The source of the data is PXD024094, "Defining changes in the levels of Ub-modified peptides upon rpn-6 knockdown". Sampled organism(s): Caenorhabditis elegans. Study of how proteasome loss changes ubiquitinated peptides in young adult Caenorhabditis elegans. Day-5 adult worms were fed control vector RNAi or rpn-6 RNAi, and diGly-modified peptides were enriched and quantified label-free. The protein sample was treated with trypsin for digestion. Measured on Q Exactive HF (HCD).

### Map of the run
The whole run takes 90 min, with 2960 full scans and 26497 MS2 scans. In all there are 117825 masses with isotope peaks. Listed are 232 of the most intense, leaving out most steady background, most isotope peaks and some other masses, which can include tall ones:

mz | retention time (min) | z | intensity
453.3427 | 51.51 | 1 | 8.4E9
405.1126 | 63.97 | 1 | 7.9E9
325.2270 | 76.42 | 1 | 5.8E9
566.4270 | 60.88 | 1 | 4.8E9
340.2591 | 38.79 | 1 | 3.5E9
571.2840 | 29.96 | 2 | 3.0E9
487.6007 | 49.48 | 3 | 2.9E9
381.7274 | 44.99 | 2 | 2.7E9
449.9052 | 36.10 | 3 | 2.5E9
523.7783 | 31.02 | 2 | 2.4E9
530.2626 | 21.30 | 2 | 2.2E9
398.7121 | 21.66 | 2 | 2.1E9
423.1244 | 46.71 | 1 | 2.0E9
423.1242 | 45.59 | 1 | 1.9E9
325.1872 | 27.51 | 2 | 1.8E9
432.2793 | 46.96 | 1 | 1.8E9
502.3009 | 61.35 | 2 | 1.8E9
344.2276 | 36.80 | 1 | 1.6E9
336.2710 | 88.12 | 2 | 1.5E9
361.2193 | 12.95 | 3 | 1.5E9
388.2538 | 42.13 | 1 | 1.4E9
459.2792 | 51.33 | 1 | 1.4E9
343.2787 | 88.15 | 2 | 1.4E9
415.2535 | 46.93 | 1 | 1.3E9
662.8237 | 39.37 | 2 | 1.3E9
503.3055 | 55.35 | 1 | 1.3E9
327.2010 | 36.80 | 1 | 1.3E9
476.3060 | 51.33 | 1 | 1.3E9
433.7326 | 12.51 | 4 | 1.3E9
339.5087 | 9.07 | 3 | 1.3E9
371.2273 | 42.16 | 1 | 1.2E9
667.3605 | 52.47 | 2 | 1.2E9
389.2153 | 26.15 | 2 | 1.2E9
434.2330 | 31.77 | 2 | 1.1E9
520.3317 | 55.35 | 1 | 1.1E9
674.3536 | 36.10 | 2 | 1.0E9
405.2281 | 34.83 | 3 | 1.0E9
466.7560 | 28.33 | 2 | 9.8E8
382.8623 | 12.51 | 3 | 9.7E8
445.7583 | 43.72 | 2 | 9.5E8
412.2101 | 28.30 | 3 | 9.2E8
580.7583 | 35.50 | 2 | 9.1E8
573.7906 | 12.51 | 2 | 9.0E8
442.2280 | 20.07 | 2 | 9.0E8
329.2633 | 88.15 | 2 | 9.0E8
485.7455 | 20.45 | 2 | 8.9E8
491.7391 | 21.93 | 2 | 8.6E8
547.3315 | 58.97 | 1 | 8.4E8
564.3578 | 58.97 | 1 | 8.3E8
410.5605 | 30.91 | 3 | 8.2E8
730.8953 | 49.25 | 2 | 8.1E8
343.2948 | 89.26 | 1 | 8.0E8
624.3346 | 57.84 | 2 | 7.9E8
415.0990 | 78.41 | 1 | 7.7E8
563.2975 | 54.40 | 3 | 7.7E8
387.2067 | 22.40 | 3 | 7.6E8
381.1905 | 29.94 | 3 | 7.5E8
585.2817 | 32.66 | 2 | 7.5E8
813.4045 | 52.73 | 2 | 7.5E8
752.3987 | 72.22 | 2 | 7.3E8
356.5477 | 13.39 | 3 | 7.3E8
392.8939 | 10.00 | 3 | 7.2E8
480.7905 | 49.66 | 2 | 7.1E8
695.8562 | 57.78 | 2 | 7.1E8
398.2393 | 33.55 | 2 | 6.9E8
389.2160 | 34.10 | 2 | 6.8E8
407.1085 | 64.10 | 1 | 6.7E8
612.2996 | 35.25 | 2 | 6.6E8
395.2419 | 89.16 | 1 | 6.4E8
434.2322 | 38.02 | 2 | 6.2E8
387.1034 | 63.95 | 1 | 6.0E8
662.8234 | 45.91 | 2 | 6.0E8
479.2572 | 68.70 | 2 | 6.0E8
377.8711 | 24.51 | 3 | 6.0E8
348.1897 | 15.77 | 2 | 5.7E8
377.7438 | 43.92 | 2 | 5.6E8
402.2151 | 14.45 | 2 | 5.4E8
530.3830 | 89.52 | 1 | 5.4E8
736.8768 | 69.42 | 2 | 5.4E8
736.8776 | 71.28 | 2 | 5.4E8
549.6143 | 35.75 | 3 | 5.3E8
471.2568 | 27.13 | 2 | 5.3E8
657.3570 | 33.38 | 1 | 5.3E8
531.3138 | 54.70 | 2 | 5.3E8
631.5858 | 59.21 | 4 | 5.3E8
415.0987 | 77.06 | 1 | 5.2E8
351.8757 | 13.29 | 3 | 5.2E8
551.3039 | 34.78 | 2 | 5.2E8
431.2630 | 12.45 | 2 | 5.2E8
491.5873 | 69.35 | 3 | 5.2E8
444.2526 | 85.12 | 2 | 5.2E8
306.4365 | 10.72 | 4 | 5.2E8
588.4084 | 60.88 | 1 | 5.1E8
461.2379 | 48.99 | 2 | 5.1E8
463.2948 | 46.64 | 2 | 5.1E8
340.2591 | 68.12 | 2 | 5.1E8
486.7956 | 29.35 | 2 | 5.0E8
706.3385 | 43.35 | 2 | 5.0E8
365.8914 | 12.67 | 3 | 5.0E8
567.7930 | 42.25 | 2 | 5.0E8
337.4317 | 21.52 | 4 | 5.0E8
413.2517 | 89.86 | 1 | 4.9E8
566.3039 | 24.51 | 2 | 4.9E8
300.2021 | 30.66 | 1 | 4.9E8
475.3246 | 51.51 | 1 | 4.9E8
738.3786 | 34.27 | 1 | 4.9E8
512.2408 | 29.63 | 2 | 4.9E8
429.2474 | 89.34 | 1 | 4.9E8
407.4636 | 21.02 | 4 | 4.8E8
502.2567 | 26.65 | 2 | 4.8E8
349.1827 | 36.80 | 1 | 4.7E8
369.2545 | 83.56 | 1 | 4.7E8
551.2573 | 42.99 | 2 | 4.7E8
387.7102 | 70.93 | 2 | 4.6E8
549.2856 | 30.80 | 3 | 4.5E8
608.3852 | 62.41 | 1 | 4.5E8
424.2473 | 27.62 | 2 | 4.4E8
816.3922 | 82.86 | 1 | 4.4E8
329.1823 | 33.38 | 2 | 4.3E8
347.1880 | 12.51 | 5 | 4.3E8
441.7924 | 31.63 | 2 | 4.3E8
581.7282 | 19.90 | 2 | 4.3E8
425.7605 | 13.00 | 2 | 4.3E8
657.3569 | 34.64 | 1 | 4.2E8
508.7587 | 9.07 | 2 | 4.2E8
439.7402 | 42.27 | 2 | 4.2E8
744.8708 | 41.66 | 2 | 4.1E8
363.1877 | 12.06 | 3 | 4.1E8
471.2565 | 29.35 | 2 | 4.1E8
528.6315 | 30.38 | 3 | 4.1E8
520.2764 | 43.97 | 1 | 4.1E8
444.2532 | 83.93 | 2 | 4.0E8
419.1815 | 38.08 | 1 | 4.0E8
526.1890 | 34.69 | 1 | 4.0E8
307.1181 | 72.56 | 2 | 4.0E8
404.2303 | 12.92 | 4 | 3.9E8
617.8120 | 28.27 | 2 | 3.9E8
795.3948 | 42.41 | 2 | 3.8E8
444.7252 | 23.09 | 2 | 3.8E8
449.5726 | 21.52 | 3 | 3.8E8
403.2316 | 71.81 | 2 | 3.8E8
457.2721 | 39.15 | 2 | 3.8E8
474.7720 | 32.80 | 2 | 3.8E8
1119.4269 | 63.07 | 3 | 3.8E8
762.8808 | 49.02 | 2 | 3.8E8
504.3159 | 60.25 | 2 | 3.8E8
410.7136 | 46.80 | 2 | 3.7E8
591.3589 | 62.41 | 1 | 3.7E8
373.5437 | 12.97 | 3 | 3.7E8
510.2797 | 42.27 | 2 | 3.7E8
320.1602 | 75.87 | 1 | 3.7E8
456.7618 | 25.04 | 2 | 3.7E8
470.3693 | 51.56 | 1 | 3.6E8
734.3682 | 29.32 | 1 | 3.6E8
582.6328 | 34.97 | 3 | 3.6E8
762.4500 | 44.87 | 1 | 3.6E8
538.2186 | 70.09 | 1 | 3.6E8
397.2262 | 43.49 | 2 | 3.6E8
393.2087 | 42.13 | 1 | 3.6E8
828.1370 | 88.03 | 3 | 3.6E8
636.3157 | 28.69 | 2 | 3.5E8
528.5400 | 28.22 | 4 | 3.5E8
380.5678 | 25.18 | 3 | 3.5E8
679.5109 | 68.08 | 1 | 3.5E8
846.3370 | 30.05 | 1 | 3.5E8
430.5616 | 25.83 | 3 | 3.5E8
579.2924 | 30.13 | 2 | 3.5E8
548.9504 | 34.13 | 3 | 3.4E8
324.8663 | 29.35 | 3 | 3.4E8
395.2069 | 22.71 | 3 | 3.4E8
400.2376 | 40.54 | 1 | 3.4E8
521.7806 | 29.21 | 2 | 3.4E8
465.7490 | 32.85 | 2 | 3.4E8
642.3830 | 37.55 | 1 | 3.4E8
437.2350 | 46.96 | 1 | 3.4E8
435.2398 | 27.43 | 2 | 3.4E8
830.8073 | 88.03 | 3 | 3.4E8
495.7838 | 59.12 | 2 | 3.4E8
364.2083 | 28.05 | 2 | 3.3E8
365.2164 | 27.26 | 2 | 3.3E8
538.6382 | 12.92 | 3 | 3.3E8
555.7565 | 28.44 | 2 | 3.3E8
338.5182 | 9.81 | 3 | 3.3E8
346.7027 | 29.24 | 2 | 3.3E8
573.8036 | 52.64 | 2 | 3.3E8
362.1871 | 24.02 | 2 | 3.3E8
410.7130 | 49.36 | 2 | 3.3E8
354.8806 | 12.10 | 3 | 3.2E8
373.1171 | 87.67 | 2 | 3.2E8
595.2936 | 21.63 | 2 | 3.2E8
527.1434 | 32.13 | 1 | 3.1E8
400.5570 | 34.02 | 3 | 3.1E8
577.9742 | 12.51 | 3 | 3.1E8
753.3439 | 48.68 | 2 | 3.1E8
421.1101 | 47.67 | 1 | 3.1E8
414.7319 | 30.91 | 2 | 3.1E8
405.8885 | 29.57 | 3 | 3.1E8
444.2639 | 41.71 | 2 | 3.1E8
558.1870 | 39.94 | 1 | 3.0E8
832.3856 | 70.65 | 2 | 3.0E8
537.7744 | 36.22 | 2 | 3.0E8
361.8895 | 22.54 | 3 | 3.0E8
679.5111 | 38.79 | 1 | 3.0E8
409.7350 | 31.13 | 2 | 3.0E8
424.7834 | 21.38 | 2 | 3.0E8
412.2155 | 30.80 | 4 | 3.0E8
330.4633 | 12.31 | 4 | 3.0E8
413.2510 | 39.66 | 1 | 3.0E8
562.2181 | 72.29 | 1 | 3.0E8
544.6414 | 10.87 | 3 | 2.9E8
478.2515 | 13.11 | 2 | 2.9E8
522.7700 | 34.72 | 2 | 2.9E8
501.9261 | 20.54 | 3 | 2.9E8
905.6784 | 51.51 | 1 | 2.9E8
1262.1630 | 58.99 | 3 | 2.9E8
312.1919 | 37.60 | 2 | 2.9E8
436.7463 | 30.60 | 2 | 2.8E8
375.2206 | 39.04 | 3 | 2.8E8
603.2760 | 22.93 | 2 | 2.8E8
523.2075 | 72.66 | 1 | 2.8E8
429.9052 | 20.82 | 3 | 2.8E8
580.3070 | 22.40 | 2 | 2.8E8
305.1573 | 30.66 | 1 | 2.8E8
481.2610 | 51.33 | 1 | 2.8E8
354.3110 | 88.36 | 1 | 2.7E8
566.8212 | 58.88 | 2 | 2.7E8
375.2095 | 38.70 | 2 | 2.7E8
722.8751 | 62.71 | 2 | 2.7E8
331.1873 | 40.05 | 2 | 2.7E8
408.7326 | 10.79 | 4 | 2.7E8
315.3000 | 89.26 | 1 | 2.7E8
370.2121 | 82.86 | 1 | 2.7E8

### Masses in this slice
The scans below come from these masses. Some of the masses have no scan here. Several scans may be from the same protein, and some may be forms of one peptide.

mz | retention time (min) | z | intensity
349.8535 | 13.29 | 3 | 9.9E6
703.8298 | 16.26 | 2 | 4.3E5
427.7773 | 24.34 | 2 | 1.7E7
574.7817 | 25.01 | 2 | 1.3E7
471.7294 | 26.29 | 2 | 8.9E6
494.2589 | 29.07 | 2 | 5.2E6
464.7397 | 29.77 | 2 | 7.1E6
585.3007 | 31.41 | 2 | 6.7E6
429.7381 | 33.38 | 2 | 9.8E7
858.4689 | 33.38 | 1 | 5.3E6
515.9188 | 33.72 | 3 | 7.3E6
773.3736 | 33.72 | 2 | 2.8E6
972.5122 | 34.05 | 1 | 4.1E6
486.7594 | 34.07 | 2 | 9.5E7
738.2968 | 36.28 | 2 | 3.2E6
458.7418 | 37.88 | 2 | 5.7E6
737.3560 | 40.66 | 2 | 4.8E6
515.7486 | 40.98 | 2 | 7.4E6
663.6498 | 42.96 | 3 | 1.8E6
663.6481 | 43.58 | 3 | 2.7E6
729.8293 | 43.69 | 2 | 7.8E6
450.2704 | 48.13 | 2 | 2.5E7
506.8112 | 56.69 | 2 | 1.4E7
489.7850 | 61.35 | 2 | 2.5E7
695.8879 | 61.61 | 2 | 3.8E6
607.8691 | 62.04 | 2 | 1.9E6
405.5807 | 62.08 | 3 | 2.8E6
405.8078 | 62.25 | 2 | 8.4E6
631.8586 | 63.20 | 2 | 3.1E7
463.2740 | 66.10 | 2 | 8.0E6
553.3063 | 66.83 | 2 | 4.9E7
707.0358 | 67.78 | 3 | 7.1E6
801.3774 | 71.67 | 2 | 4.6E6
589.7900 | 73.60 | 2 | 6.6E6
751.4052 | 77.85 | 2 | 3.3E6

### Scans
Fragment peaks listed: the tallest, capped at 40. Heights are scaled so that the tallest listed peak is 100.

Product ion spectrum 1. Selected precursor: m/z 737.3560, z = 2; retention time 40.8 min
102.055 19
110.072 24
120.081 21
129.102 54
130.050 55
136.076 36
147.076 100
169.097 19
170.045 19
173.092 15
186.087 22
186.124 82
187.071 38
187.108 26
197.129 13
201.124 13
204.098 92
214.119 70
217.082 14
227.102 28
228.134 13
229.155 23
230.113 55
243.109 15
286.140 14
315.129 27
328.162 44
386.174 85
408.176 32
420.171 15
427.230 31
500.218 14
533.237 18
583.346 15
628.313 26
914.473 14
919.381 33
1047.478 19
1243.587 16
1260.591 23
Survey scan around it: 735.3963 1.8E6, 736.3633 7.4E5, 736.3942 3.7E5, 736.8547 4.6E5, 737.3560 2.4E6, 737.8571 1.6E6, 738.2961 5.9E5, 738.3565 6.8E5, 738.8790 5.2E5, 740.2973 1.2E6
Interpretation: NVNVKPGDMVSEGQ
Estimated probability: 0.99
Protein: Propionyl-CoA carboxylase alpha chain, mitochondrial (pcca-1, Q19842)
Marked peaks:
mz,ion
147.076,y1
204.098,y2
420.171,y4
919.381,y9
1047.478,y10
1260.591,y12
214.119,b2
328.162,b3
427.230,b4
130.050,y1-NH3
186.087,y2-H2O
187.071,y2-NH3
315.129,y3-H2O
186.124,a2
169.097,int(VS-H2O)
187.108,int(VS)
217.082,int(SE)
500.218,int(PGDMV)
102.055,imm(E)

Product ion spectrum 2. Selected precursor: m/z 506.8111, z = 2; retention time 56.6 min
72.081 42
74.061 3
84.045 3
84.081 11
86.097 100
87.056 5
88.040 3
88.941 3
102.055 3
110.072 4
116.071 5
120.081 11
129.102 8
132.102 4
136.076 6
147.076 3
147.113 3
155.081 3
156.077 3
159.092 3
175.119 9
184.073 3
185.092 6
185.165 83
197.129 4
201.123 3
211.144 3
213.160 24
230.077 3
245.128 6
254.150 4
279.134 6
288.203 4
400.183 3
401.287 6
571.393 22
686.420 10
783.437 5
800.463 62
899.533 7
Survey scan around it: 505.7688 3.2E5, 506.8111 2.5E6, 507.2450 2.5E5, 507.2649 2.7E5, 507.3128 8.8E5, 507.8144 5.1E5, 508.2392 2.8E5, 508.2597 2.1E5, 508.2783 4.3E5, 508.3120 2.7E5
Interpretation: LVNDGLIIR
Estimated probability: 0.99
Protein: Large ribosomal subunit protein eL19 (rpl-19, O02639)
Marked peaks:
mz,ion
175.119,y1
288.203,y2
401.287,y3
571.393,y5
686.420,y6
800.463,y7
899.533,y8
213.160,b2
783.437,y7-NH3
185.165,a2
230.077,int(ND)
400.183,int(NDGL)
72.081,imm(V)
86.097,imm(L/I)
87.056,imm(N)
88.040,imm(D)

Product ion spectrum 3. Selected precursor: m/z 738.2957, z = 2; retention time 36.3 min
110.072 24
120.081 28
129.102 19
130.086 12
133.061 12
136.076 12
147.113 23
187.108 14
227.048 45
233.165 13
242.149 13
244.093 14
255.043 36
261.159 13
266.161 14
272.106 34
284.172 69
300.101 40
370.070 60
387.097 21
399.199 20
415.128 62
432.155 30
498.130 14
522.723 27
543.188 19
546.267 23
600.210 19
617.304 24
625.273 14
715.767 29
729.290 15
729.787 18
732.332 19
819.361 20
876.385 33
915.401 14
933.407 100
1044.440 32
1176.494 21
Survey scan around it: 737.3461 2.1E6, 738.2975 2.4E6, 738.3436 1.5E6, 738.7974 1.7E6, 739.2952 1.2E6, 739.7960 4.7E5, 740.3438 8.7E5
Interpretation: C[Nethylmaleimide]ADQGGSDAFDHK
Estimated probability: 0.99
Protein: K Homology domain-containing protein (nova-1, A0A4V0ILI5)
Marked peaks:
mz,ion
147.113,y1
284.172,y2
399.199,y3
546.267,y4
617.304,y5
732.332,y6
819.361,y7
876.385,y8
933.407,y9
1176.494,y11
300.101,b2
415.128,b3
543.188,b4
600.210,b5
129.102,y1-H2O
130.086,y1-NH3
266.161,y2-H2O
915.401,y9-H2O
1044.440,y10-NH3
522.723,y10-NH3 2+
272.106,a2
729.290,precursor-H2O 2+
729.787,precursor-NH3 2+
244.093,int(DQ)
110.072,imm(H)
120.081,imm(F)

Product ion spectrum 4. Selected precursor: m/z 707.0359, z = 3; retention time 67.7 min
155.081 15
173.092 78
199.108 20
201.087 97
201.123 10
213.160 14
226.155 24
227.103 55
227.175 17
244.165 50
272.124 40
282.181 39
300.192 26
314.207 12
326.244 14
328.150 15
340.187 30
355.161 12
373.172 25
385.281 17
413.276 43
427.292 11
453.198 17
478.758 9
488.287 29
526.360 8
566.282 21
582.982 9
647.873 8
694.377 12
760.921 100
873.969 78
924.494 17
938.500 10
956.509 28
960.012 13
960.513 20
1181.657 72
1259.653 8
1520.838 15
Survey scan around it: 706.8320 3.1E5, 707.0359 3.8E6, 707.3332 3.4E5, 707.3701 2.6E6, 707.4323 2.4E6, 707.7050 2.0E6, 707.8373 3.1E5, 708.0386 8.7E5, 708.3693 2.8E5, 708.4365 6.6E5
Interpretation: AEATPEPEIPKPEEIPFPK
Estimated probability: 0.99
Protein: STI1 domain-containing protein (hip-1, G5EE04)
Marked peaks:
mz,ion
244.165,y2
488.287,y4
956.509,y8
478.758,y8 2+
1181.657,y10
647.873,y11 2+
1520.838,y13
760.921,y13 2+
873.969,y15 2+
924.494,y16 2+
960.012,y17 2+
201.087,b2
272.124,b3
373.172,b4
226.155,y2-H2O
938.500,y8-H2O
355.161,b4-H2O
173.092,a2
199.108,int(TP)
227.103,int(PE)
328.150,int(TPE)
340.187,int(PEI)
453.198,int(PEPE)
566.282,int(PEPEI)
694.377,int(PKPEEI)
960.513,y17 2+ isotope

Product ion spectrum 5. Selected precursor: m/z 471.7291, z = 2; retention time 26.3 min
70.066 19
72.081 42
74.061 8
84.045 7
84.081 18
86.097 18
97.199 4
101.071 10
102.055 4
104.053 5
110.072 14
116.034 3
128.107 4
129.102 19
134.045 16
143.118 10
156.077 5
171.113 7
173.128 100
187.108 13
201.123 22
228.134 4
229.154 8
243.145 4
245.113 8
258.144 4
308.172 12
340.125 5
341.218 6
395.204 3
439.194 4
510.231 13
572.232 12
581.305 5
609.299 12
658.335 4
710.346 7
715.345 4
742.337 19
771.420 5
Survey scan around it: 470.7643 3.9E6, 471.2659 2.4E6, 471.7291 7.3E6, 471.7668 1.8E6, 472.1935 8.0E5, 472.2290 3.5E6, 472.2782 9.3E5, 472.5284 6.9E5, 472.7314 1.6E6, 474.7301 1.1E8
Interpretation: TVAVHSDVD
Estimated probability: 0.95
Protein: Propionyl-CoA carboxylase alpha chain, mitochondrial (pcca-1, Q19842)
Marked peaks:
mz,ion
134.045,y1
572.232,y5
742.337,y7
201.123,b2
710.346,b7
116.034,y1-H2O
74.061,a1
173.128,a2
143.118,int(VA-CO)
171.113,int(VA)
308.172,int(AVH)
340.125,int(HSD)
395.204,int(AVHS)
439.194,int(VHSD)
72.081,imm(V)
110.072,imm(H)

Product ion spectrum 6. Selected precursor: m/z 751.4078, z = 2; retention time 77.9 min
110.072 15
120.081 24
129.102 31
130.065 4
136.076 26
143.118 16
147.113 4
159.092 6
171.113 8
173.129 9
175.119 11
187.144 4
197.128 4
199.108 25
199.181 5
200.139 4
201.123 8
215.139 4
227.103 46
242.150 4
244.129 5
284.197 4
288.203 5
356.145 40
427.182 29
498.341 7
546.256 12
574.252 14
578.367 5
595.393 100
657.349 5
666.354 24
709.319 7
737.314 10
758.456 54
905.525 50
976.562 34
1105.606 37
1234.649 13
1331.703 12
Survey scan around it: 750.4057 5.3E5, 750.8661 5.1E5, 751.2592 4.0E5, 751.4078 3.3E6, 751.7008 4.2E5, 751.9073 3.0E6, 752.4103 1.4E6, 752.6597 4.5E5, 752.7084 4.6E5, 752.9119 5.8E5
Interpretation: GIPEEAFYPPIIR
Estimated probability: 0.99
Protein: Uterine Lumin Expressed/locailized (ule-3, Q18947)
Marked peaks:
mz,ion
175.119,y1
288.203,y2
498.341,y4
595.393,y5
758.456,y6
905.525,y7
976.562,y8
1105.606,y9
1234.649,y10
1331.703,y11
666.354,y11 2+
171.113,b2
578.367,y5-NH3
657.349,y11-H2O 2+
143.118,a2
199.108,int(PE-CO)
227.103,int(PE)
356.145,int(PEE)
427.182,int(PEEA)
574.252,int(PEEAF)
737.314,int(PEEAFY)
120.081,imm(F)
136.076,imm(Y)

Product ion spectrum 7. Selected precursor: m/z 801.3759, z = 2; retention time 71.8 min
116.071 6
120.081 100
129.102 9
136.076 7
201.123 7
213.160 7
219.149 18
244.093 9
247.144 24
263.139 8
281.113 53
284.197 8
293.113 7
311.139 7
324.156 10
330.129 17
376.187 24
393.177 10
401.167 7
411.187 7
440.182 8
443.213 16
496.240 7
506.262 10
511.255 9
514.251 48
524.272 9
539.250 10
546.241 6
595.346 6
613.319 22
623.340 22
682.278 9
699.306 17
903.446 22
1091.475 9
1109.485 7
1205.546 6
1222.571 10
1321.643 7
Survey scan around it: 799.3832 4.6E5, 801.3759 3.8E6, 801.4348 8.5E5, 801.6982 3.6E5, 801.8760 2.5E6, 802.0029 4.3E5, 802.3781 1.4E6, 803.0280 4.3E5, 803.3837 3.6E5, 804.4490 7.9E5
Interpretation: DQGGINNPPESLVFD
Estimated probability: 0.90
Protein: Intermediate filament protein ifb-1 (ifb-1, Q19289)
Marked peaks:
mz,ion
281.113,y2
903.446,y8
244.093,b2
699.306,b7
1109.485,b11
1222.571,b12
1321.643,b13
682.278,b7-NH3
1091.475,b11-H2O
1205.546,b12-NH3
201.123,int(SL)
213.160,int(LV)
219.149,int(VF-CO)
247.144,int(VF)
324.156,int(PPE)
411.187,int(PPES)
524.272,int(PPESL)
623.340,int(PPESLV)
120.081,imm(F)

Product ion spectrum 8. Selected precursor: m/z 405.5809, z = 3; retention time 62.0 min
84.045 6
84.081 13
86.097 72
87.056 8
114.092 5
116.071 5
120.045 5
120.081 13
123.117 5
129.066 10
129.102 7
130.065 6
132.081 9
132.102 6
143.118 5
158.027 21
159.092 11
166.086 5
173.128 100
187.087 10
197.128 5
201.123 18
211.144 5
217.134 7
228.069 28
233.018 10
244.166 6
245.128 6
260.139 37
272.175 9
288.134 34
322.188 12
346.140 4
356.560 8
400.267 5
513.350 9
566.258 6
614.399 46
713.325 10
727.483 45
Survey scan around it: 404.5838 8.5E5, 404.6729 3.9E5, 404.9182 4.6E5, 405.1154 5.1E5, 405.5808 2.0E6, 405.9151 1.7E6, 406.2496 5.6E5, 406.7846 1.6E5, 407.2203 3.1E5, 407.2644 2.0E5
Interpretation: SLTWITIRPK
Estimated probability: 0.99
Protein: Serine/threonine-protein phosphatase Pgam5, mitochondrial (pgam-5, Q09422)
Marked peaks:
mz,ion
244.166,y2
400.267,y3
513.350,y4
614.399,y5
727.483,y6
201.123,b2
129.102,y1-H2O
173.128,a2
260.139,int(TW-CO)
288.134,int(TW)
84.081,imm(K-NH3)
86.097,imm(L/I)
159.092,imm(W)

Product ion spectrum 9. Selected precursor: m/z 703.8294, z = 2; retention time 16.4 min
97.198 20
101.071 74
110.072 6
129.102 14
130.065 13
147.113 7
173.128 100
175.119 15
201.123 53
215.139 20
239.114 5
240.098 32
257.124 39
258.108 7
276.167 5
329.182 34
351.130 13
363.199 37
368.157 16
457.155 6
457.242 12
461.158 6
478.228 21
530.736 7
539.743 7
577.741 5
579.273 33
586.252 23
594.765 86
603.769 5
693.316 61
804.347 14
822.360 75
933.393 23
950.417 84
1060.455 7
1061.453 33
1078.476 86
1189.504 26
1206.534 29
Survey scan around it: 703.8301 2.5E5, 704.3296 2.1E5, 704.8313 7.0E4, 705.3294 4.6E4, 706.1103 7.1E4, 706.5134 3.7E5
Interpretation: SLQQQENTDSTR
Estimated probability: 0.99
Protein: Intermediate filament protein ifb-1 (ifb-1, Q19289)
Marked peaks:
mz,ion
175.119,y1
276.167,y2
363.199,y3
478.228,y4
579.273,y5
693.316,y6
822.360,y7
950.417,y8
1078.476,y9
539.743,y9 2+
1206.534,y10
603.769,y10 2+
201.123,b2
329.182,b3
457.242,b4
804.347,y7-H2O
933.393,y8-NH3
1061.453,y9-NH3
530.736,y9-H2O 2+
1189.504,y10-NH3
594.765,y10-H2O 2+
173.128,a2
240.098,int(QE-H2O)
257.124,int(QQ)
258.108,int(QE)
101.071,imm(Q)

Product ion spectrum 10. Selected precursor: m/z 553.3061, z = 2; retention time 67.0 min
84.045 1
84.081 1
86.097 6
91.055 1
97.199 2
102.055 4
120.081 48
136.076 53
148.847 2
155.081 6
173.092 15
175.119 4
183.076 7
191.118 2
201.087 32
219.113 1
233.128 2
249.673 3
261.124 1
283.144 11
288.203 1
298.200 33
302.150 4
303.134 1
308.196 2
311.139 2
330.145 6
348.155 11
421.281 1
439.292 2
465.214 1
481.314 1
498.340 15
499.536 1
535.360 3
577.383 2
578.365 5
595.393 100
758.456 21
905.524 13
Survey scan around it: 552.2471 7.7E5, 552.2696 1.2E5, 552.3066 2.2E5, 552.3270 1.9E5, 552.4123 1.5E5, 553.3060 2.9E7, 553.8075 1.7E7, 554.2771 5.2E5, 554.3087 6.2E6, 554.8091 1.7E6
Compared with scan 6, this peptide measures about 396.20 Da lighter. Shared peaks include that scan's y1, y2, y4, y5, y6 and y7.
Interpretation: EAFYPPIIR
Estimated probability: 0.99
Protein: Uterine Lumin Expressed/locailized (ule-3, Q18947)
Marked peaks:
mz,ion
175.119,y1
288.203,y2
498.340,y4
249.673,y4 2+
595.393,y5
298.200,y5 2+
758.456,y6
905.524,y7
201.087,b2
348.155,b3
481.314,y4-NH3
578.365,y5-NH3
183.076,b2-H2O
330.145,b3-H2O
102.055,a1
173.092,a2
191.118,int(AF-CO)
219.113,int(AF)
233.128,int(YP-CO)
261.124,int(YP)
283.144,int(FY-CO)
308.196,int(PPI)
311.139,int(FY)
421.281,int(PPII)
84.045,imm(E-H2O)
86.097,imm(L/I)
120.081,imm(F)
136.076,imm(Y)

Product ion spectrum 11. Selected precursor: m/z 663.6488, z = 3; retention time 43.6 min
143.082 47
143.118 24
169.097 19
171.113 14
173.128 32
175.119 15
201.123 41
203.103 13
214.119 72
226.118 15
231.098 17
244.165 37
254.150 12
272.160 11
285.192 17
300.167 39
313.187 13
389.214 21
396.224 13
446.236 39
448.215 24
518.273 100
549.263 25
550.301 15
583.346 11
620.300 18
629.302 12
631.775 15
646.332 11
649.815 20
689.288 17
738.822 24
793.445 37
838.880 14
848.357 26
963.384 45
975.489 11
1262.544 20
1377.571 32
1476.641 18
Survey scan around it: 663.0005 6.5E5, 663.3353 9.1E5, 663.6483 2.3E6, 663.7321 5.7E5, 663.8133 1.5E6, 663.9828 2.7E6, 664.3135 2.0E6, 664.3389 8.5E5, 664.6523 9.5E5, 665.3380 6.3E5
Interpretation: AAAVTVVDGK[GG]DC[Nethylmaleimide]ATGTDR
Estimated probability: 0.99
Protein: Patterned Expression Site (pes-8, A0A4V0INE6)
Marked peaks:
mz,ion
175.119,y1
448.215,y4
549.263,y5
620.300,y6
848.357,y7
963.384,y8
1262.544,y10
631.775,y10 2+
1377.571,y11
689.288,y11 2+
1476.641,y12
738.822,y12 2+
838.880,y14 2+
143.082,b2
214.119,b3
313.187,b4
396.224,b5-H2O
285.192,a4
143.118,int(AV-CO)
171.113,int(AV)
173.128,int(VT-CO)
201.123,int(VT)
254.150,int(AVT-H2O)
272.160,int(AVT)
300.167,int(GK[GG])

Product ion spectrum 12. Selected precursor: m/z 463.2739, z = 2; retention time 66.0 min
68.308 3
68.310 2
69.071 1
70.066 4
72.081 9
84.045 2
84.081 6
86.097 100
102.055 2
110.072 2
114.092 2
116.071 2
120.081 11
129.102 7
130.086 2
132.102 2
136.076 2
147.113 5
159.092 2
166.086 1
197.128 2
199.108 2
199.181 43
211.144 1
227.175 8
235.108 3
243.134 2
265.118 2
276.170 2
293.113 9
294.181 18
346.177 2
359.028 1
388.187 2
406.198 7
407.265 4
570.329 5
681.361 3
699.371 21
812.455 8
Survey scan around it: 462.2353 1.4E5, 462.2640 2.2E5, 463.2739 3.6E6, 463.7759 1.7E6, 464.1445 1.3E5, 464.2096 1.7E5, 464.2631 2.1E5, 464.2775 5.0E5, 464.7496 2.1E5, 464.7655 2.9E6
Interpretation: LIEYIFK
Estimated probability: 0.99
Protein: Large ribosomal subunit protein eL19 (rpl-19, O02639)
Marked peaks:
mz,ion
147.113,y1
294.181,y2
407.265,y3
570.329,y4
699.371,y5
812.455,y6
227.175,b2
129.102,y1-H2O
130.086,y1-NH3
276.170,y2-H2O
681.361,y5-H2O
199.181,a2
243.134,int(IE)
265.118,int(EY-CO)
293.113,int(EY)
388.187,int(IEY-H2O)
406.198,int(IEY)
84.045,imm(E-H2O)
84.081,imm(K-NH3)
86.097,imm(L/I)
102.055,imm(E)
120.081,imm(F)
136.076,imm(Y)

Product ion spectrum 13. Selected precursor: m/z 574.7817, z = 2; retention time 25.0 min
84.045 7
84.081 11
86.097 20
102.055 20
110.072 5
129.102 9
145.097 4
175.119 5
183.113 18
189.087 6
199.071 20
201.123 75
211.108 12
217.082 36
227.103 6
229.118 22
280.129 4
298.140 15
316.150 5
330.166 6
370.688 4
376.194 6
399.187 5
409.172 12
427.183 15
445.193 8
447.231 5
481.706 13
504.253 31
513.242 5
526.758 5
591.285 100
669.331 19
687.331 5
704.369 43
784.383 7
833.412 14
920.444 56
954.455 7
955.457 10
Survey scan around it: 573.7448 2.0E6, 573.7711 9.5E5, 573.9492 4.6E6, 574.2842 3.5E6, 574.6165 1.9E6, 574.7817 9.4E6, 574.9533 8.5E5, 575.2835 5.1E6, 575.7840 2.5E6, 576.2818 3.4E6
Interpretation: EVSEISGANSR
Estimated probability: 0.99
Protein: Large ribosomal subunit protein eL19 (rpl-19, O02639)
Marked peaks:
mz,ion
175.119,y1
376.194,y3
447.231,y4
504.253,y5
591.285,y6
704.369,y7
833.412,y8
920.444,y9
229.118,b2
316.150,b3
445.193,b4
211.108,b2-H2O
298.140,b3-H2O
427.183,b4-H2O
102.055,a1
201.123,a2
189.087,int(SE-CO)
199.071,int(SE-H2O)
217.082,int(SE)
330.166,int(SEI)
84.045,imm(E-H2O)
86.097,imm(L/I)

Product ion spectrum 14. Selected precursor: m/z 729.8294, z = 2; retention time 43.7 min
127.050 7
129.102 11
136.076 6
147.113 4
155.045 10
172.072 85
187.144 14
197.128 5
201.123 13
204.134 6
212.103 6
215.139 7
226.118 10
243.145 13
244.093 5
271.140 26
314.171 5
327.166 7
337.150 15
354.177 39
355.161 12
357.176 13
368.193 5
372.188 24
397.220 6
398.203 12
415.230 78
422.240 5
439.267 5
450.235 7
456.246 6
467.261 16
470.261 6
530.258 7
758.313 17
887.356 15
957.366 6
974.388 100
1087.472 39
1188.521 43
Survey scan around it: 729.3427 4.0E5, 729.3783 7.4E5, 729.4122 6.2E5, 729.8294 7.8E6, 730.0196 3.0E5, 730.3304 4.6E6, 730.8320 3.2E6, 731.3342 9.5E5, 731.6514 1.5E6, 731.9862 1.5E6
Interpretation: GNVTISEC[Nethylmaleimide]DPNGK
Estimated probability: 0.99
Protein: Intermediate filament protein ifb-1 (ifb-1, Q19289)
Marked peaks:
mz,ion
147.113,y1
204.134,y2
415.230,y4
530.258,y5
758.313,y6
887.356,y7
974.388,y8
1087.472,y9
1188.521,y10
172.072,b2
271.140,b3
372.188,b4
129.102,y1-H2O
397.220,y4-H2O
398.203,y4-NH3
957.366,y8-NH3
155.045,b2-NH3
354.177,b4-H2O
355.161,b4-NH3
467.261,b5-H2O
243.145,a3
187.144,int(TI-CO)
197.128,int(TI-H2O)
201.123,int(VT)
212.103,int(PN)
215.139,int(TI)

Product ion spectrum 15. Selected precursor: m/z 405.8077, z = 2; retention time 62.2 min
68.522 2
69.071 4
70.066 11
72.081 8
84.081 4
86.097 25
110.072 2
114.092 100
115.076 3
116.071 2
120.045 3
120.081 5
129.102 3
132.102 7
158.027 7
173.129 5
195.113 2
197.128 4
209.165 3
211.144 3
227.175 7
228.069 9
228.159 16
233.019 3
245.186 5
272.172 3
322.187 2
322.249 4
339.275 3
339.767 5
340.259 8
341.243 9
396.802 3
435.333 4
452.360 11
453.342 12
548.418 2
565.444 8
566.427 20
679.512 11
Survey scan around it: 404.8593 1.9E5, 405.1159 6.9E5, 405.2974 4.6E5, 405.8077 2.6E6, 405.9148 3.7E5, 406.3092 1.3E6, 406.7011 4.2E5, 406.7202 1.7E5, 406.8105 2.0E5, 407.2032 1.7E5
Interpretation: ILLLLLL
Estimated probability: 0.15
Alternative assignments: LLLLLLL 0.15; LLIILLL 0.15; LIILLLL 0.15
I/L variants: identical fragment masses.
Protein: Patterned Expression Site (pes-8, A0A4V0INE6) (or a close relative), if the peptide is right
Marked peaks for the first candidate:
mz,ion
132.102,y1
245.186,y2
227.175,b2
340.259,b3
453.342,b4
566.427,b5
679.512,b6
114.092,y1-H2O
209.165,b2-H2O
322.249,b3-H2O
435.333,b4-H2O
548.418,b5-H2O
396.802,precursor-H2O 2+
86.097,imm(L/I)

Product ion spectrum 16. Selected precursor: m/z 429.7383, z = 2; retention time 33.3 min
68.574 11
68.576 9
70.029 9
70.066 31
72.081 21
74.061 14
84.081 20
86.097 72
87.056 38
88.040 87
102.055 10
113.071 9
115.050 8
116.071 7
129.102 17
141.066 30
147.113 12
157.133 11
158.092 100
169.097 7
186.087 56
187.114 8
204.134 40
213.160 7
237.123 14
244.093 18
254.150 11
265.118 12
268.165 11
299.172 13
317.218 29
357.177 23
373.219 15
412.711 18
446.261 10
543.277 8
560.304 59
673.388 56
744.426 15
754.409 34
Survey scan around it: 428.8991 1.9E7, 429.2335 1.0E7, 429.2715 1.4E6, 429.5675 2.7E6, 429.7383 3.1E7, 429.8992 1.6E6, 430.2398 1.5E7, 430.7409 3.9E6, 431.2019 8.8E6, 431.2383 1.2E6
Interpretation: NAINELGK
Estimated probability: 0.99
Protein: Uterine Lumin Expressed/locailized (ule-3, Q18947)
Marked peaks:
mz,ion
147.113,y1
204.134,y2
317.218,y3
446.261,y4
560.304,y5
673.388,y6
744.426,y7
186.087,b2
299.172,b3
129.102,y1-H2O
543.277,y5-NH3
87.056,a1
158.092,a2
244.093,int(NE)
357.177,int(INE)
84.081,imm(K-NH3)
86.097,imm(L/I)
102.055,imm(E)

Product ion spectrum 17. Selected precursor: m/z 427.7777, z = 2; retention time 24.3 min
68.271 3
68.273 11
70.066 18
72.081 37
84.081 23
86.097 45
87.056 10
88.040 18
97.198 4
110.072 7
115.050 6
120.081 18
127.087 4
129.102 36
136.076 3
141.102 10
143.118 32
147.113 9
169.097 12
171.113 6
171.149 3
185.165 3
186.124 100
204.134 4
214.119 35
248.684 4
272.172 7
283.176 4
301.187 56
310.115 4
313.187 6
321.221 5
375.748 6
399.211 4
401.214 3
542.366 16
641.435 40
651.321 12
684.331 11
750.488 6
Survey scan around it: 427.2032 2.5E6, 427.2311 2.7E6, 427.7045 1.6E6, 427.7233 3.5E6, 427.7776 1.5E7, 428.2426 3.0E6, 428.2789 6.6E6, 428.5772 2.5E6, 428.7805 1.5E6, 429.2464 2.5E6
Interpretation: NVVIKPGK
Estimated probability: 0.98
Protein: Intermediate filament protein ifb-1 (ifb-1, Q19289)
Marked peaks:
mz,ion
147.113,y1
204.134,y2
301.187,y3
542.366,y5
641.435,y6
321.221,y6 2+
214.119,b2
313.187,b3
129.102,y1-H2O
283.176,y3-H2O
87.056,a1
186.124,a2
70.066,imm(P)
72.081,imm(V)
84.081,imm(K-NH3)
86.097,imm(L/I)

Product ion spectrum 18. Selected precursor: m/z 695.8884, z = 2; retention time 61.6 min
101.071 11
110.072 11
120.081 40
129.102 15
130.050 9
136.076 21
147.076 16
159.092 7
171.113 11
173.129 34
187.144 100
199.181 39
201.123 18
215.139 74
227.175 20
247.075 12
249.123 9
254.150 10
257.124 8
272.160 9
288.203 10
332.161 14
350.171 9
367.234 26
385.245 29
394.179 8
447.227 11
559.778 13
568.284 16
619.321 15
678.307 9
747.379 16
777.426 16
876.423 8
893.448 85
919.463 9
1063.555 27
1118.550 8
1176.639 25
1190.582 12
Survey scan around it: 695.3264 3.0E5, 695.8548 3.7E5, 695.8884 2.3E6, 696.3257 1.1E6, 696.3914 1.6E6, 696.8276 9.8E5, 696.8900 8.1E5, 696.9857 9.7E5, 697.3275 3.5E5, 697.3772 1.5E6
Interpretation: TIIGLPVEHGVQQ
Estimated probability: 0.98
Protein: Uterine Lumin Expressed/locailized (ule-3, Q18947)
Marked peaks:
mz,ion
147.076,y1
568.284,y5
893.448,y8
447.227,y8 2+
1063.555,y10
1176.639,y11
215.139,b2
385.245,b4
130.050,y1-NH3
257.124,y2-H2O
876.423,y8-NH3
367.234,b4-H2O
187.144,a2
171.113,int(IG)
199.181,int(II-CO)
227.175,int(II)
619.321,int(PVEHGV)
101.071,imm(Q)
110.072,imm(H)

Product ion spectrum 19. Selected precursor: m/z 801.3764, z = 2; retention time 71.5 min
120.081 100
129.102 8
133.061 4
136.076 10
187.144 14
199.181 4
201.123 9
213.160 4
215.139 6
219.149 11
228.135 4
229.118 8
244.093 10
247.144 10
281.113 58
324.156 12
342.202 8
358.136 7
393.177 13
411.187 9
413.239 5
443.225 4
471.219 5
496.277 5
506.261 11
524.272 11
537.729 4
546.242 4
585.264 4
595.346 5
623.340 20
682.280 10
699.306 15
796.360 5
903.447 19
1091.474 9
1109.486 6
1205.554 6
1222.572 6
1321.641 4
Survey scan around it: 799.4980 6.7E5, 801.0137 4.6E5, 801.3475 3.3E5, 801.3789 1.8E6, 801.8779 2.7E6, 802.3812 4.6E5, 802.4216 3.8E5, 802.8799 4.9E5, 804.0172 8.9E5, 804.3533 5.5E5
The same precursor as scan 7 and at about the same time. The peaks in common include that scan's b2, b7, b11, b12, b13, y2 and y8.
Interpretation: DQGGINNPPESLVFD
Estimated probability: 0.99
Protein: Intermediate filament protein ifb-1 (ifb-1, Q19289)
Marked peaks:
mz,ion
281.113,y2
903.447,y8
244.093,b2
358.136,b4
471.219,b5
585.264,b6
699.306,b7
796.360,b8
1109.486,b11
1222.572,b12
1321.641,b13
682.280,b7-NH3
1091.474,b11-H2O
1205.554,b12-NH3
443.225,a5
201.123,int(SL)
213.160,int(LV)
219.149,int(VF-CO)
228.135,int(IN)
247.144,int(VF)
324.156,int(PPE)
411.187,int(PPES)
524.272,int(PPESL)
623.340,int(PPESLV)
120.081,imm(F)

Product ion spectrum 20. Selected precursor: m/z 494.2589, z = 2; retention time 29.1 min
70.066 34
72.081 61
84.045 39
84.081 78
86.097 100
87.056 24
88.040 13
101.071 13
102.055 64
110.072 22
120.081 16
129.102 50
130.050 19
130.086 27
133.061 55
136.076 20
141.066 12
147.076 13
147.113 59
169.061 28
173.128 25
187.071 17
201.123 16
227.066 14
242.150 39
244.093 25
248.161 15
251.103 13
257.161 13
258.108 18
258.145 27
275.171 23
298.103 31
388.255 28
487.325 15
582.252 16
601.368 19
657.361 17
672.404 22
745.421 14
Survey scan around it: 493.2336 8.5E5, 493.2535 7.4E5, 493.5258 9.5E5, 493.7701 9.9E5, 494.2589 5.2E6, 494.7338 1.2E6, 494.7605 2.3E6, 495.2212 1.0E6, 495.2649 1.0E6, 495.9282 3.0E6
Interpretation: EGEANVLQK
Estimated probability: 0.99
Protein: cAMP-dependent protein kinase regulatory subunit (kin-2, P30625)
Marked peaks:
mz,ion
147.113,y1
275.171,y2
388.255,y3
487.325,y4
601.368,y5
672.404,y6
187.071,b2
129.102,y1-H2O
130.086,y1-NH3
257.161,y2-H2O
258.145,y2-NH3
169.061,b2-H2O
298.103,b3-H2O
582.252,b6-H2O
102.055,a1
242.150,int(LQ)
258.108,int(GEA)
72.081,imm(V)
84.045,imm(E-H2O)
84.081,imm(K-NH3)
86.097,imm(L/I)
87.056,imm(N)
101.071,imm(Q)

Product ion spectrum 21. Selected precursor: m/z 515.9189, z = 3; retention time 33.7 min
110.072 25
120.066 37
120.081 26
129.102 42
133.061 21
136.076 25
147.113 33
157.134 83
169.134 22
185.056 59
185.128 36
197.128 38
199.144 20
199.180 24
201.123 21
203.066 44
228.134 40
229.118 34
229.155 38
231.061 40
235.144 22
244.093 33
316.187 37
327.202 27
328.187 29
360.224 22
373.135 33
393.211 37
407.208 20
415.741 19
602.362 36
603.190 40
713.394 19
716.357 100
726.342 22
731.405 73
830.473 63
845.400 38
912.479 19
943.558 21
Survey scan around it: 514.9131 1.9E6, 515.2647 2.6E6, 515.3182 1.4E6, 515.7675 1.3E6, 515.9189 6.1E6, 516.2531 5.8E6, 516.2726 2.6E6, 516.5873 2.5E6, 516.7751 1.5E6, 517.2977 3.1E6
Interpretation: DDDQEIVEK[GG]NVK
Estimated probability: 0.99
Protein: Patterned Expression Site (pes-8, A0A4V0INE6)
Marked peaks:
mz,ion
147.113,y1
360.224,y3
602.362,y4
731.405,y5
830.473,y6
415.741,y6 2+
943.558,y7
231.061,b2
603.190,b5
129.102,y1-H2O
229.155,y2-NH3
713.394,y5-H2O
203.066,a2
373.135,int(DQE)

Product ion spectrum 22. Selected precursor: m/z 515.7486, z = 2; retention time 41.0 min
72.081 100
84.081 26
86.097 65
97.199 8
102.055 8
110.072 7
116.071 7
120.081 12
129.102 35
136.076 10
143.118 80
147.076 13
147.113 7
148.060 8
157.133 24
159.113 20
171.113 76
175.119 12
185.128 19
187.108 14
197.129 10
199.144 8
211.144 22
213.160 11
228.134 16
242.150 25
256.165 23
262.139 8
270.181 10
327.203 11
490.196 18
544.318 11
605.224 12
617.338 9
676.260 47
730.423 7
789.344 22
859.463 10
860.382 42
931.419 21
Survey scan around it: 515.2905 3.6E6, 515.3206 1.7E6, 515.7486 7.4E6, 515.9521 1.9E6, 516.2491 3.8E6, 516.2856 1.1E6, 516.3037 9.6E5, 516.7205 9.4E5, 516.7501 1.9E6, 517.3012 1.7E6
Interpretation: VAAIADC[Nethylmaleimide]DK
Estimated probability: 0.99
Protein: STI1 domain-containing protein (hip-1, G5EE04)
Marked peaks:
mz,ion
147.113,y1
262.139,y2
490.196,y3
605.224,y4
676.260,y5
789.344,y6
860.382,y7
931.419,y8
171.113,b2
242.150,b3
129.102,y1-H2O
143.118,a2
157.133,int(AI-CO)
185.128,int(AI)
256.165,int(AAI)
327.203,int(AAIA)
72.081,imm(V)
84.081,imm(K-NH3)
86.097,imm(L/I)

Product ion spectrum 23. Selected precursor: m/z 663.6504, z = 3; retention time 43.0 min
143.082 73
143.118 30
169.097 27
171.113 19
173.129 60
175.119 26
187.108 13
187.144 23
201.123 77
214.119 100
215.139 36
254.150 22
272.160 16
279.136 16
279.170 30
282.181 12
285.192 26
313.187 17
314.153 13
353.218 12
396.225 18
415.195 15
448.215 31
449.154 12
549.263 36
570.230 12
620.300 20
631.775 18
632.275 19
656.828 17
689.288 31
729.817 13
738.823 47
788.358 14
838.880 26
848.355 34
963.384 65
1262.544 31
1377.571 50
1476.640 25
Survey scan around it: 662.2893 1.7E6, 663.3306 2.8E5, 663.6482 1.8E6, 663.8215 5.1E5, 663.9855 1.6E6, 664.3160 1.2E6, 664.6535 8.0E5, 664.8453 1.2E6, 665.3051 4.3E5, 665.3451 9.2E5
The same precursor as scan 11. Shared peaks include scan 11's y8, y10, y10 2+, y11, y11 2+, y12, y12 2+ and y14 2+.
Interpretation: AAAVTVVDGK[GG]DC[Nethylmaleimide]ATGTDR
Estimated probability: 0.99
Protein: Patterned Expression Site (pes-8, A0A4V0INE6)
Marked peaks:
mz,ion
175.119,y1
448.215,y4
549.263,y5
620.300,y6
848.355,y7
963.384,y8
1262.544,y10
631.775,y10 2+
1377.571,y11
689.288,y11 2+
1476.640,y12
738.823,y12 2+
788.358,y13 2+
838.880,y14 2+
143.082,b2
214.119,b3
313.187,b4
729.817,y12-H2O 2+
396.225,b5-H2O
285.192,a4
143.118,int(AV-CO)
171.113,int(AV)
173.129,int(VT-CO)
201.123,int(VT)
254.150,int(AVT-H2O)
272.160,int(AVT)
415.195,int(DGK[GG])
632.275,y10 2+ isotope

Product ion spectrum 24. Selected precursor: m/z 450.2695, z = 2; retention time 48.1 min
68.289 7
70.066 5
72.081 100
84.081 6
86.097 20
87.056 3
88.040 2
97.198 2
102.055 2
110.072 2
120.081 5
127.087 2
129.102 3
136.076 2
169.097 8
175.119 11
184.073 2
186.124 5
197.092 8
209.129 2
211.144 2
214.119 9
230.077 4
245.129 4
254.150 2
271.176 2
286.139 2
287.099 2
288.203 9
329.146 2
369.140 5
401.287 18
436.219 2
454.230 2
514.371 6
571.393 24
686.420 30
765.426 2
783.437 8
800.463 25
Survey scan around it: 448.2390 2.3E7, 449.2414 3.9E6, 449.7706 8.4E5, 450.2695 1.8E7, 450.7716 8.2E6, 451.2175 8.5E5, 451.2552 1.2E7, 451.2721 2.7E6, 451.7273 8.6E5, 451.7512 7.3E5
Relative to scan 2, the neutral mass is about 113.08 Da lighter. The peaks in common include that scan's y1, y2, y3, y5, y6 and y7.
Interpretation: VNDGLIIR
Estimated probability: 0.99
Protein: Large ribosomal subunit protein eL19 (rpl-19, O02639)
Marked peaks:
mz,ion
175.119,y1
288.203,y2
401.287,y3
514.371,y4
571.393,y5
686.420,y6
800.463,y7
214.119,b2
329.146,b3
271.176,y2-NH3
783.437,y7-NH3
197.092,b2-NH3
369.140,b4-NH3
186.124,a2
230.077,int(ND)
286.139,int(DGL)
287.099,int(NDG)
72.081,imm(V)
86.097,imm(L/I)
87.056,imm(N)
88.040,imm(D)

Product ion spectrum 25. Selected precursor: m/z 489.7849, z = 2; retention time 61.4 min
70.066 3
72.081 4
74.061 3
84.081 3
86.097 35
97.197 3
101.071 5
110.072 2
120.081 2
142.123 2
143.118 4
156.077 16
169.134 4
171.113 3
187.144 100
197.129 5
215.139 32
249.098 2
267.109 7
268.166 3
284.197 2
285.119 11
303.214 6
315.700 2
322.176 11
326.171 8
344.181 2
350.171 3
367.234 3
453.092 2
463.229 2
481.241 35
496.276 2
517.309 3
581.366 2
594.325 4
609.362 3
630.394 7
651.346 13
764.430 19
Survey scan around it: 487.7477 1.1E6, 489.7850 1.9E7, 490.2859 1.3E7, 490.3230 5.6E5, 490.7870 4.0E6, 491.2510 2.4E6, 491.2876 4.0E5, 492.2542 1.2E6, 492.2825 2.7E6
Relative to scan 18, this peptide measures about 412.21 Da lighter. Shared peaks include scan 18's b2. Shifted by that mass: that scan's y5 to 156.077 (y1 here), y8 to 481.241 (y4 here), y10 to 651.346 (y6 here), y11 to 764.430 (y7 here).
Interpretation: TIIGLPVEH
Estimated probability: 0.99
Protein: Uterine Lumin Expressed/locailized (ule-3, Q18947)
Marked peaks:
mz,ion
156.077,y1
285.119,y2
481.241,y4
594.325,y5
651.346,y6
764.430,y7
215.139,b2
267.109,y2-H2O
463.229,y4-H2O
197.129,b2-H2O
367.234,b4-H2O
74.061,a1
187.144,a2
143.118,int(IG-CO)
171.113,int(IG)
268.166,int(GLP)
284.197,int(IIG)
326.171,int(PVE)
70.066,imm(P)
72.081,imm(V)
86.097,imm(L/I)
110.072,imm(H)

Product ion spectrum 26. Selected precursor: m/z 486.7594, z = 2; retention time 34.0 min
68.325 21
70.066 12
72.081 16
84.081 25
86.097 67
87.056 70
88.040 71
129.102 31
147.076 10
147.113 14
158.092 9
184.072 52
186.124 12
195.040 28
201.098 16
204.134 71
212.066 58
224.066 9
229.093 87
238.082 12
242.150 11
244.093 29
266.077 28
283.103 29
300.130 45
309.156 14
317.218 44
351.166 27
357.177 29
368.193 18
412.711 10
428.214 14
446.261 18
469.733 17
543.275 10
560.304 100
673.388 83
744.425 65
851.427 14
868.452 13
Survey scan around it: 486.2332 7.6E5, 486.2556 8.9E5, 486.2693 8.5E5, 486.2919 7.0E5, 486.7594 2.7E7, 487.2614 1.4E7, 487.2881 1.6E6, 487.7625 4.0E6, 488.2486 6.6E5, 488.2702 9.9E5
Relative to scan 16, this peptide measures about 114.04 Da heavier. Shared peaks include that scan's y1, y2, y3, y4, y5, y6 and y7. Shifted by that mass: that scan's b2 to 300.130 (b3 here).
Interpretation: NNAINELGK
Estimated probability: 0.99
Protein: Uterine Lumin Expressed/locailized (ule-3, Q18947)
Marked peaks:
mz,ion
147.113,y1
204.134,y2
317.218,y3
446.261,y4
560.304,y5
673.388,y6
744.425,y7
229.093,b2
300.130,b3
129.102,y1-H2O
186.124,y2-H2O
543.275,y5-NH3
212.066,b2-NH3
283.103,b3-NH3
87.056,a1
201.098,a2
244.093,int(NE)
357.177,int(INE)
428.214,int(AINE)
84.081,imm(K-NH3)
86.097,imm(L/I)

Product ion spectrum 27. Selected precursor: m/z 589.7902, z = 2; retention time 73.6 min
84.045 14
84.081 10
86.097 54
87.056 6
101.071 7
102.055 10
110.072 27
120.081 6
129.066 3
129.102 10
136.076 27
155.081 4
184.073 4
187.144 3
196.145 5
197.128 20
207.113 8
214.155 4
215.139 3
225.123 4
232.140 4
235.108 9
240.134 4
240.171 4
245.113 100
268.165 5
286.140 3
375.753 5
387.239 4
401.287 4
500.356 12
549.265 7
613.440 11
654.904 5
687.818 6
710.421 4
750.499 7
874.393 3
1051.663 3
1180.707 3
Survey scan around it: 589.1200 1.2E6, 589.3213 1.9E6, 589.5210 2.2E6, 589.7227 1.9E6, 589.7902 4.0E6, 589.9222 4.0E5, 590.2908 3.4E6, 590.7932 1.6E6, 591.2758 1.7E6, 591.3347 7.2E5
Interpretation: unassigned

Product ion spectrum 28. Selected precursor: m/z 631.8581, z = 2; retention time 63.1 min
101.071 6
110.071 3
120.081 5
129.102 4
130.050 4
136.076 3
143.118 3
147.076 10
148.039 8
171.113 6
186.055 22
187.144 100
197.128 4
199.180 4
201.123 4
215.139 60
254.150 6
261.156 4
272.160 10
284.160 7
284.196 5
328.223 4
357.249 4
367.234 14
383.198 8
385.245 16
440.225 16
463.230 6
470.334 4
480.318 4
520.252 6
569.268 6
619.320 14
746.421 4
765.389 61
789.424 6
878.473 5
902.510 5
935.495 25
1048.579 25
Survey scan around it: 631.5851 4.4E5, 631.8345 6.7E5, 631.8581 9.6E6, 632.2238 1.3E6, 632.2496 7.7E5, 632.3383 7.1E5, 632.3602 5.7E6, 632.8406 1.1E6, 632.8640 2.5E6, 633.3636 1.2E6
Relative to scan 18, this peptide measures about 128.06 Da lighter. The peaks in common include scan 18's b2, b4 and y1. Moved by the same mass, divided by the ion's charge: that scan's y5 to 440.225 (y4 here), y8 to 765.389 (y7 here), y8 2+ to 383.198 (y7 2+ here), y10 to 935.495 (y9 here), y11 to 1048.579 (y10 here).
Interpretation: TIIGLPVEHGVQ
Estimated probability: 0.99
Protein: Uterine Lumin Expressed/locailized (ule-3, Q18947)
Marked peaks:
mz,ion
147.076,y1
440.225,y4
569.268,y5
765.389,y7
383.198,y7 2+
878.473,y8
935.495,y9
1048.579,y10
215.139,b2
328.223,b3
385.245,b4
130.050,y1-NH3
197.128,b2-H2O
367.234,b4-H2O
480.318,b5-H2O
187.144,a2
357.249,a4
143.118,int(IG-CO)
171.113,int(IG)
284.196,int(IIG)
463.230,int(PVEH)
520.252,int(PVEHG)
619.320,int(PVEHGV)
101.071,imm(Q)
110.071,imm(H)

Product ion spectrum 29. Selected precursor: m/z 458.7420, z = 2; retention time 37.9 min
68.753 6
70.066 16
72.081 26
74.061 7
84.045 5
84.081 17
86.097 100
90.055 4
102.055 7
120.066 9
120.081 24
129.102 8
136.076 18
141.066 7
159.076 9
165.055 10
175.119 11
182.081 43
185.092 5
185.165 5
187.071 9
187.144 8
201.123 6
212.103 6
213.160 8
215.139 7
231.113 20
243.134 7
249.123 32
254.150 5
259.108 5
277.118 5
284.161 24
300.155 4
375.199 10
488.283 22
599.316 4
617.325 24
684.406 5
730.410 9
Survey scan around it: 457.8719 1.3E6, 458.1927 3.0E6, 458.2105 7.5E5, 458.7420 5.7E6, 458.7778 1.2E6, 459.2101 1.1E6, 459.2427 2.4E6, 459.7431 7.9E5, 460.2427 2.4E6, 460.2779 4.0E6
Interpretation: ADIELAER
Estimated probability: 0.85
Protein: STI1 domain-containing protein (hip-1, G5EE04)
Marked peaks:
mz,ion
175.119,y1
375.199,y3
488.283,y4
617.325,y5
730.410,y6
187.071,b2
300.155,b3
599.316,y5-H2O
159.076,a2
84.045,imm(E-H2O)
86.097,imm(L/I)
102.055,imm(E)

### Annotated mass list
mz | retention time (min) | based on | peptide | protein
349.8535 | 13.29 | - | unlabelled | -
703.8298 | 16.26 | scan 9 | SLQQQENTDSTR | ifb-1
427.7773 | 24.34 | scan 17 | NVVIKPGK | ifb-1
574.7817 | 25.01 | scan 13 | EVSEISGANSR | rpl-19
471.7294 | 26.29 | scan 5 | TVAVHSDVD | pcca-1
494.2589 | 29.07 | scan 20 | EGEANVLQK | kin-2
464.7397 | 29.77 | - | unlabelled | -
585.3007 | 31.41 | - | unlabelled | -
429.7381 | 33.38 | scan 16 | NAINELGK | ule-3
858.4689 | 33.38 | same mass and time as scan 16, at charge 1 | NAINELGK | ule-3
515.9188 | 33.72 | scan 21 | DDDQEIVEK[GG]NVK | pes-8
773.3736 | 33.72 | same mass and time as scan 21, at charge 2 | DDDQEIVEK[GG]NVK | pes-8
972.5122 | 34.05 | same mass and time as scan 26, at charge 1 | NNAINELGK | ule-3
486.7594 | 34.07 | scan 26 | NNAINELGK | ule-3
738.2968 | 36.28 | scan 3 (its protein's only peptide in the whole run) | C[Nethylmaleimide]ADQGGSDAFDHK | nova-1 (rests on one peptide)
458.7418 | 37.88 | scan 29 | ADIELAER | hip-1
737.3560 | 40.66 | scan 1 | NVNVKPGDMVSEGQ | pcca-1
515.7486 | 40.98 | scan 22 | VAAIADC[Nethylmaleimide]DK | hip-1
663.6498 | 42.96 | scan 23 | AAAVTVVDGK[GG]DC[Nethylmaleimide]ATGTDR | pes-8
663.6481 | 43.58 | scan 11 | AAAVTVVDGK[GG]DC[Nethylmaleimide]ATGTDR | pes-8
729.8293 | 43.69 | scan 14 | GNVTISEC[Nethylmaleimide]DPNGK | ifb-1
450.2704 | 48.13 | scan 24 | VNDGLIIR | rpl-19
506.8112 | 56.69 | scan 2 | LVNDGLIIR | rpl-19
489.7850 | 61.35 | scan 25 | TIIGLPVEH | ule-3
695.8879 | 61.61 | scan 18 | TIIGLPVEHGVQQ | ule-3
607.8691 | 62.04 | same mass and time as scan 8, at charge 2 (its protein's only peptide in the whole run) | SLTWITIRPK | pgam-5 (rests on one peptide)
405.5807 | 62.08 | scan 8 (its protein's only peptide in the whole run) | SLTWITIRPK | pgam-5 (rests on one peptide)
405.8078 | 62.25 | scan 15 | ILLLLLL (only a guess) | pes-8 (or a close relative), if the peptide is right
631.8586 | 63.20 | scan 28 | TIIGLPVEHGVQ | ule-3
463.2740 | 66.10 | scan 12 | LIEYIFK | rpl-19
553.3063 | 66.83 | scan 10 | EAFYPPIIR | ule-3
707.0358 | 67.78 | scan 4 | AEATPEPEIPKPEEIPFPK | hip-1
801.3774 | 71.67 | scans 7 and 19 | DQGGINNPPESLVFD | ifb-1
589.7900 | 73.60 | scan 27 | unlabelled | -
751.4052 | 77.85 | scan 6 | GIPEEAFYPPIIR | ule-3

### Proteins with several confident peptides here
- Scans 1 and 5: 2 peptides of Propionyl-CoA carboxylase alpha chain, mitochondrial (pcca-1, Q19842). These scans cover residues 75-83 and 668-681 of its 724 residues.
- Scans 2, 12, 13 and 24: 4 peptides of Large ribosomal subunit protein eL19 (rpl-19, O02639). These scans cover residues 28-38, 44-52 and 138-144 of its 198 residues.
- Scans 4, 22 and 29: 3 peptides of STI1 domain-containing protein (hip-1, G5EE04). These scans cover residues 65-83, 166-174 and 244-251 of its 422 residues.
- Scans 6, 10, 16, 18, 25, 26 and 28: 7 peptides of Uterine Lumin Expressed/locailized (ule-3, Q18947). These scans cover residues 73-85, 175-187 and 303-311 of its 317 residues.
- Scans 7, 9, 14, 17 and 19: 4 peptides of Intermediate filament protein ifb-1 (ifb-1, Q19289). These scans cover residues 447-458, 476-488, 525-532 and 540-554 of its 589 residues.
- Scans 11, 21 and 23: 2 peptides of Patterned Expression Site (pes-8, A0A4V0INE6). These scans cover residues 260-277 and 413-424 of its 464 residues. Scan 15 may belong here too.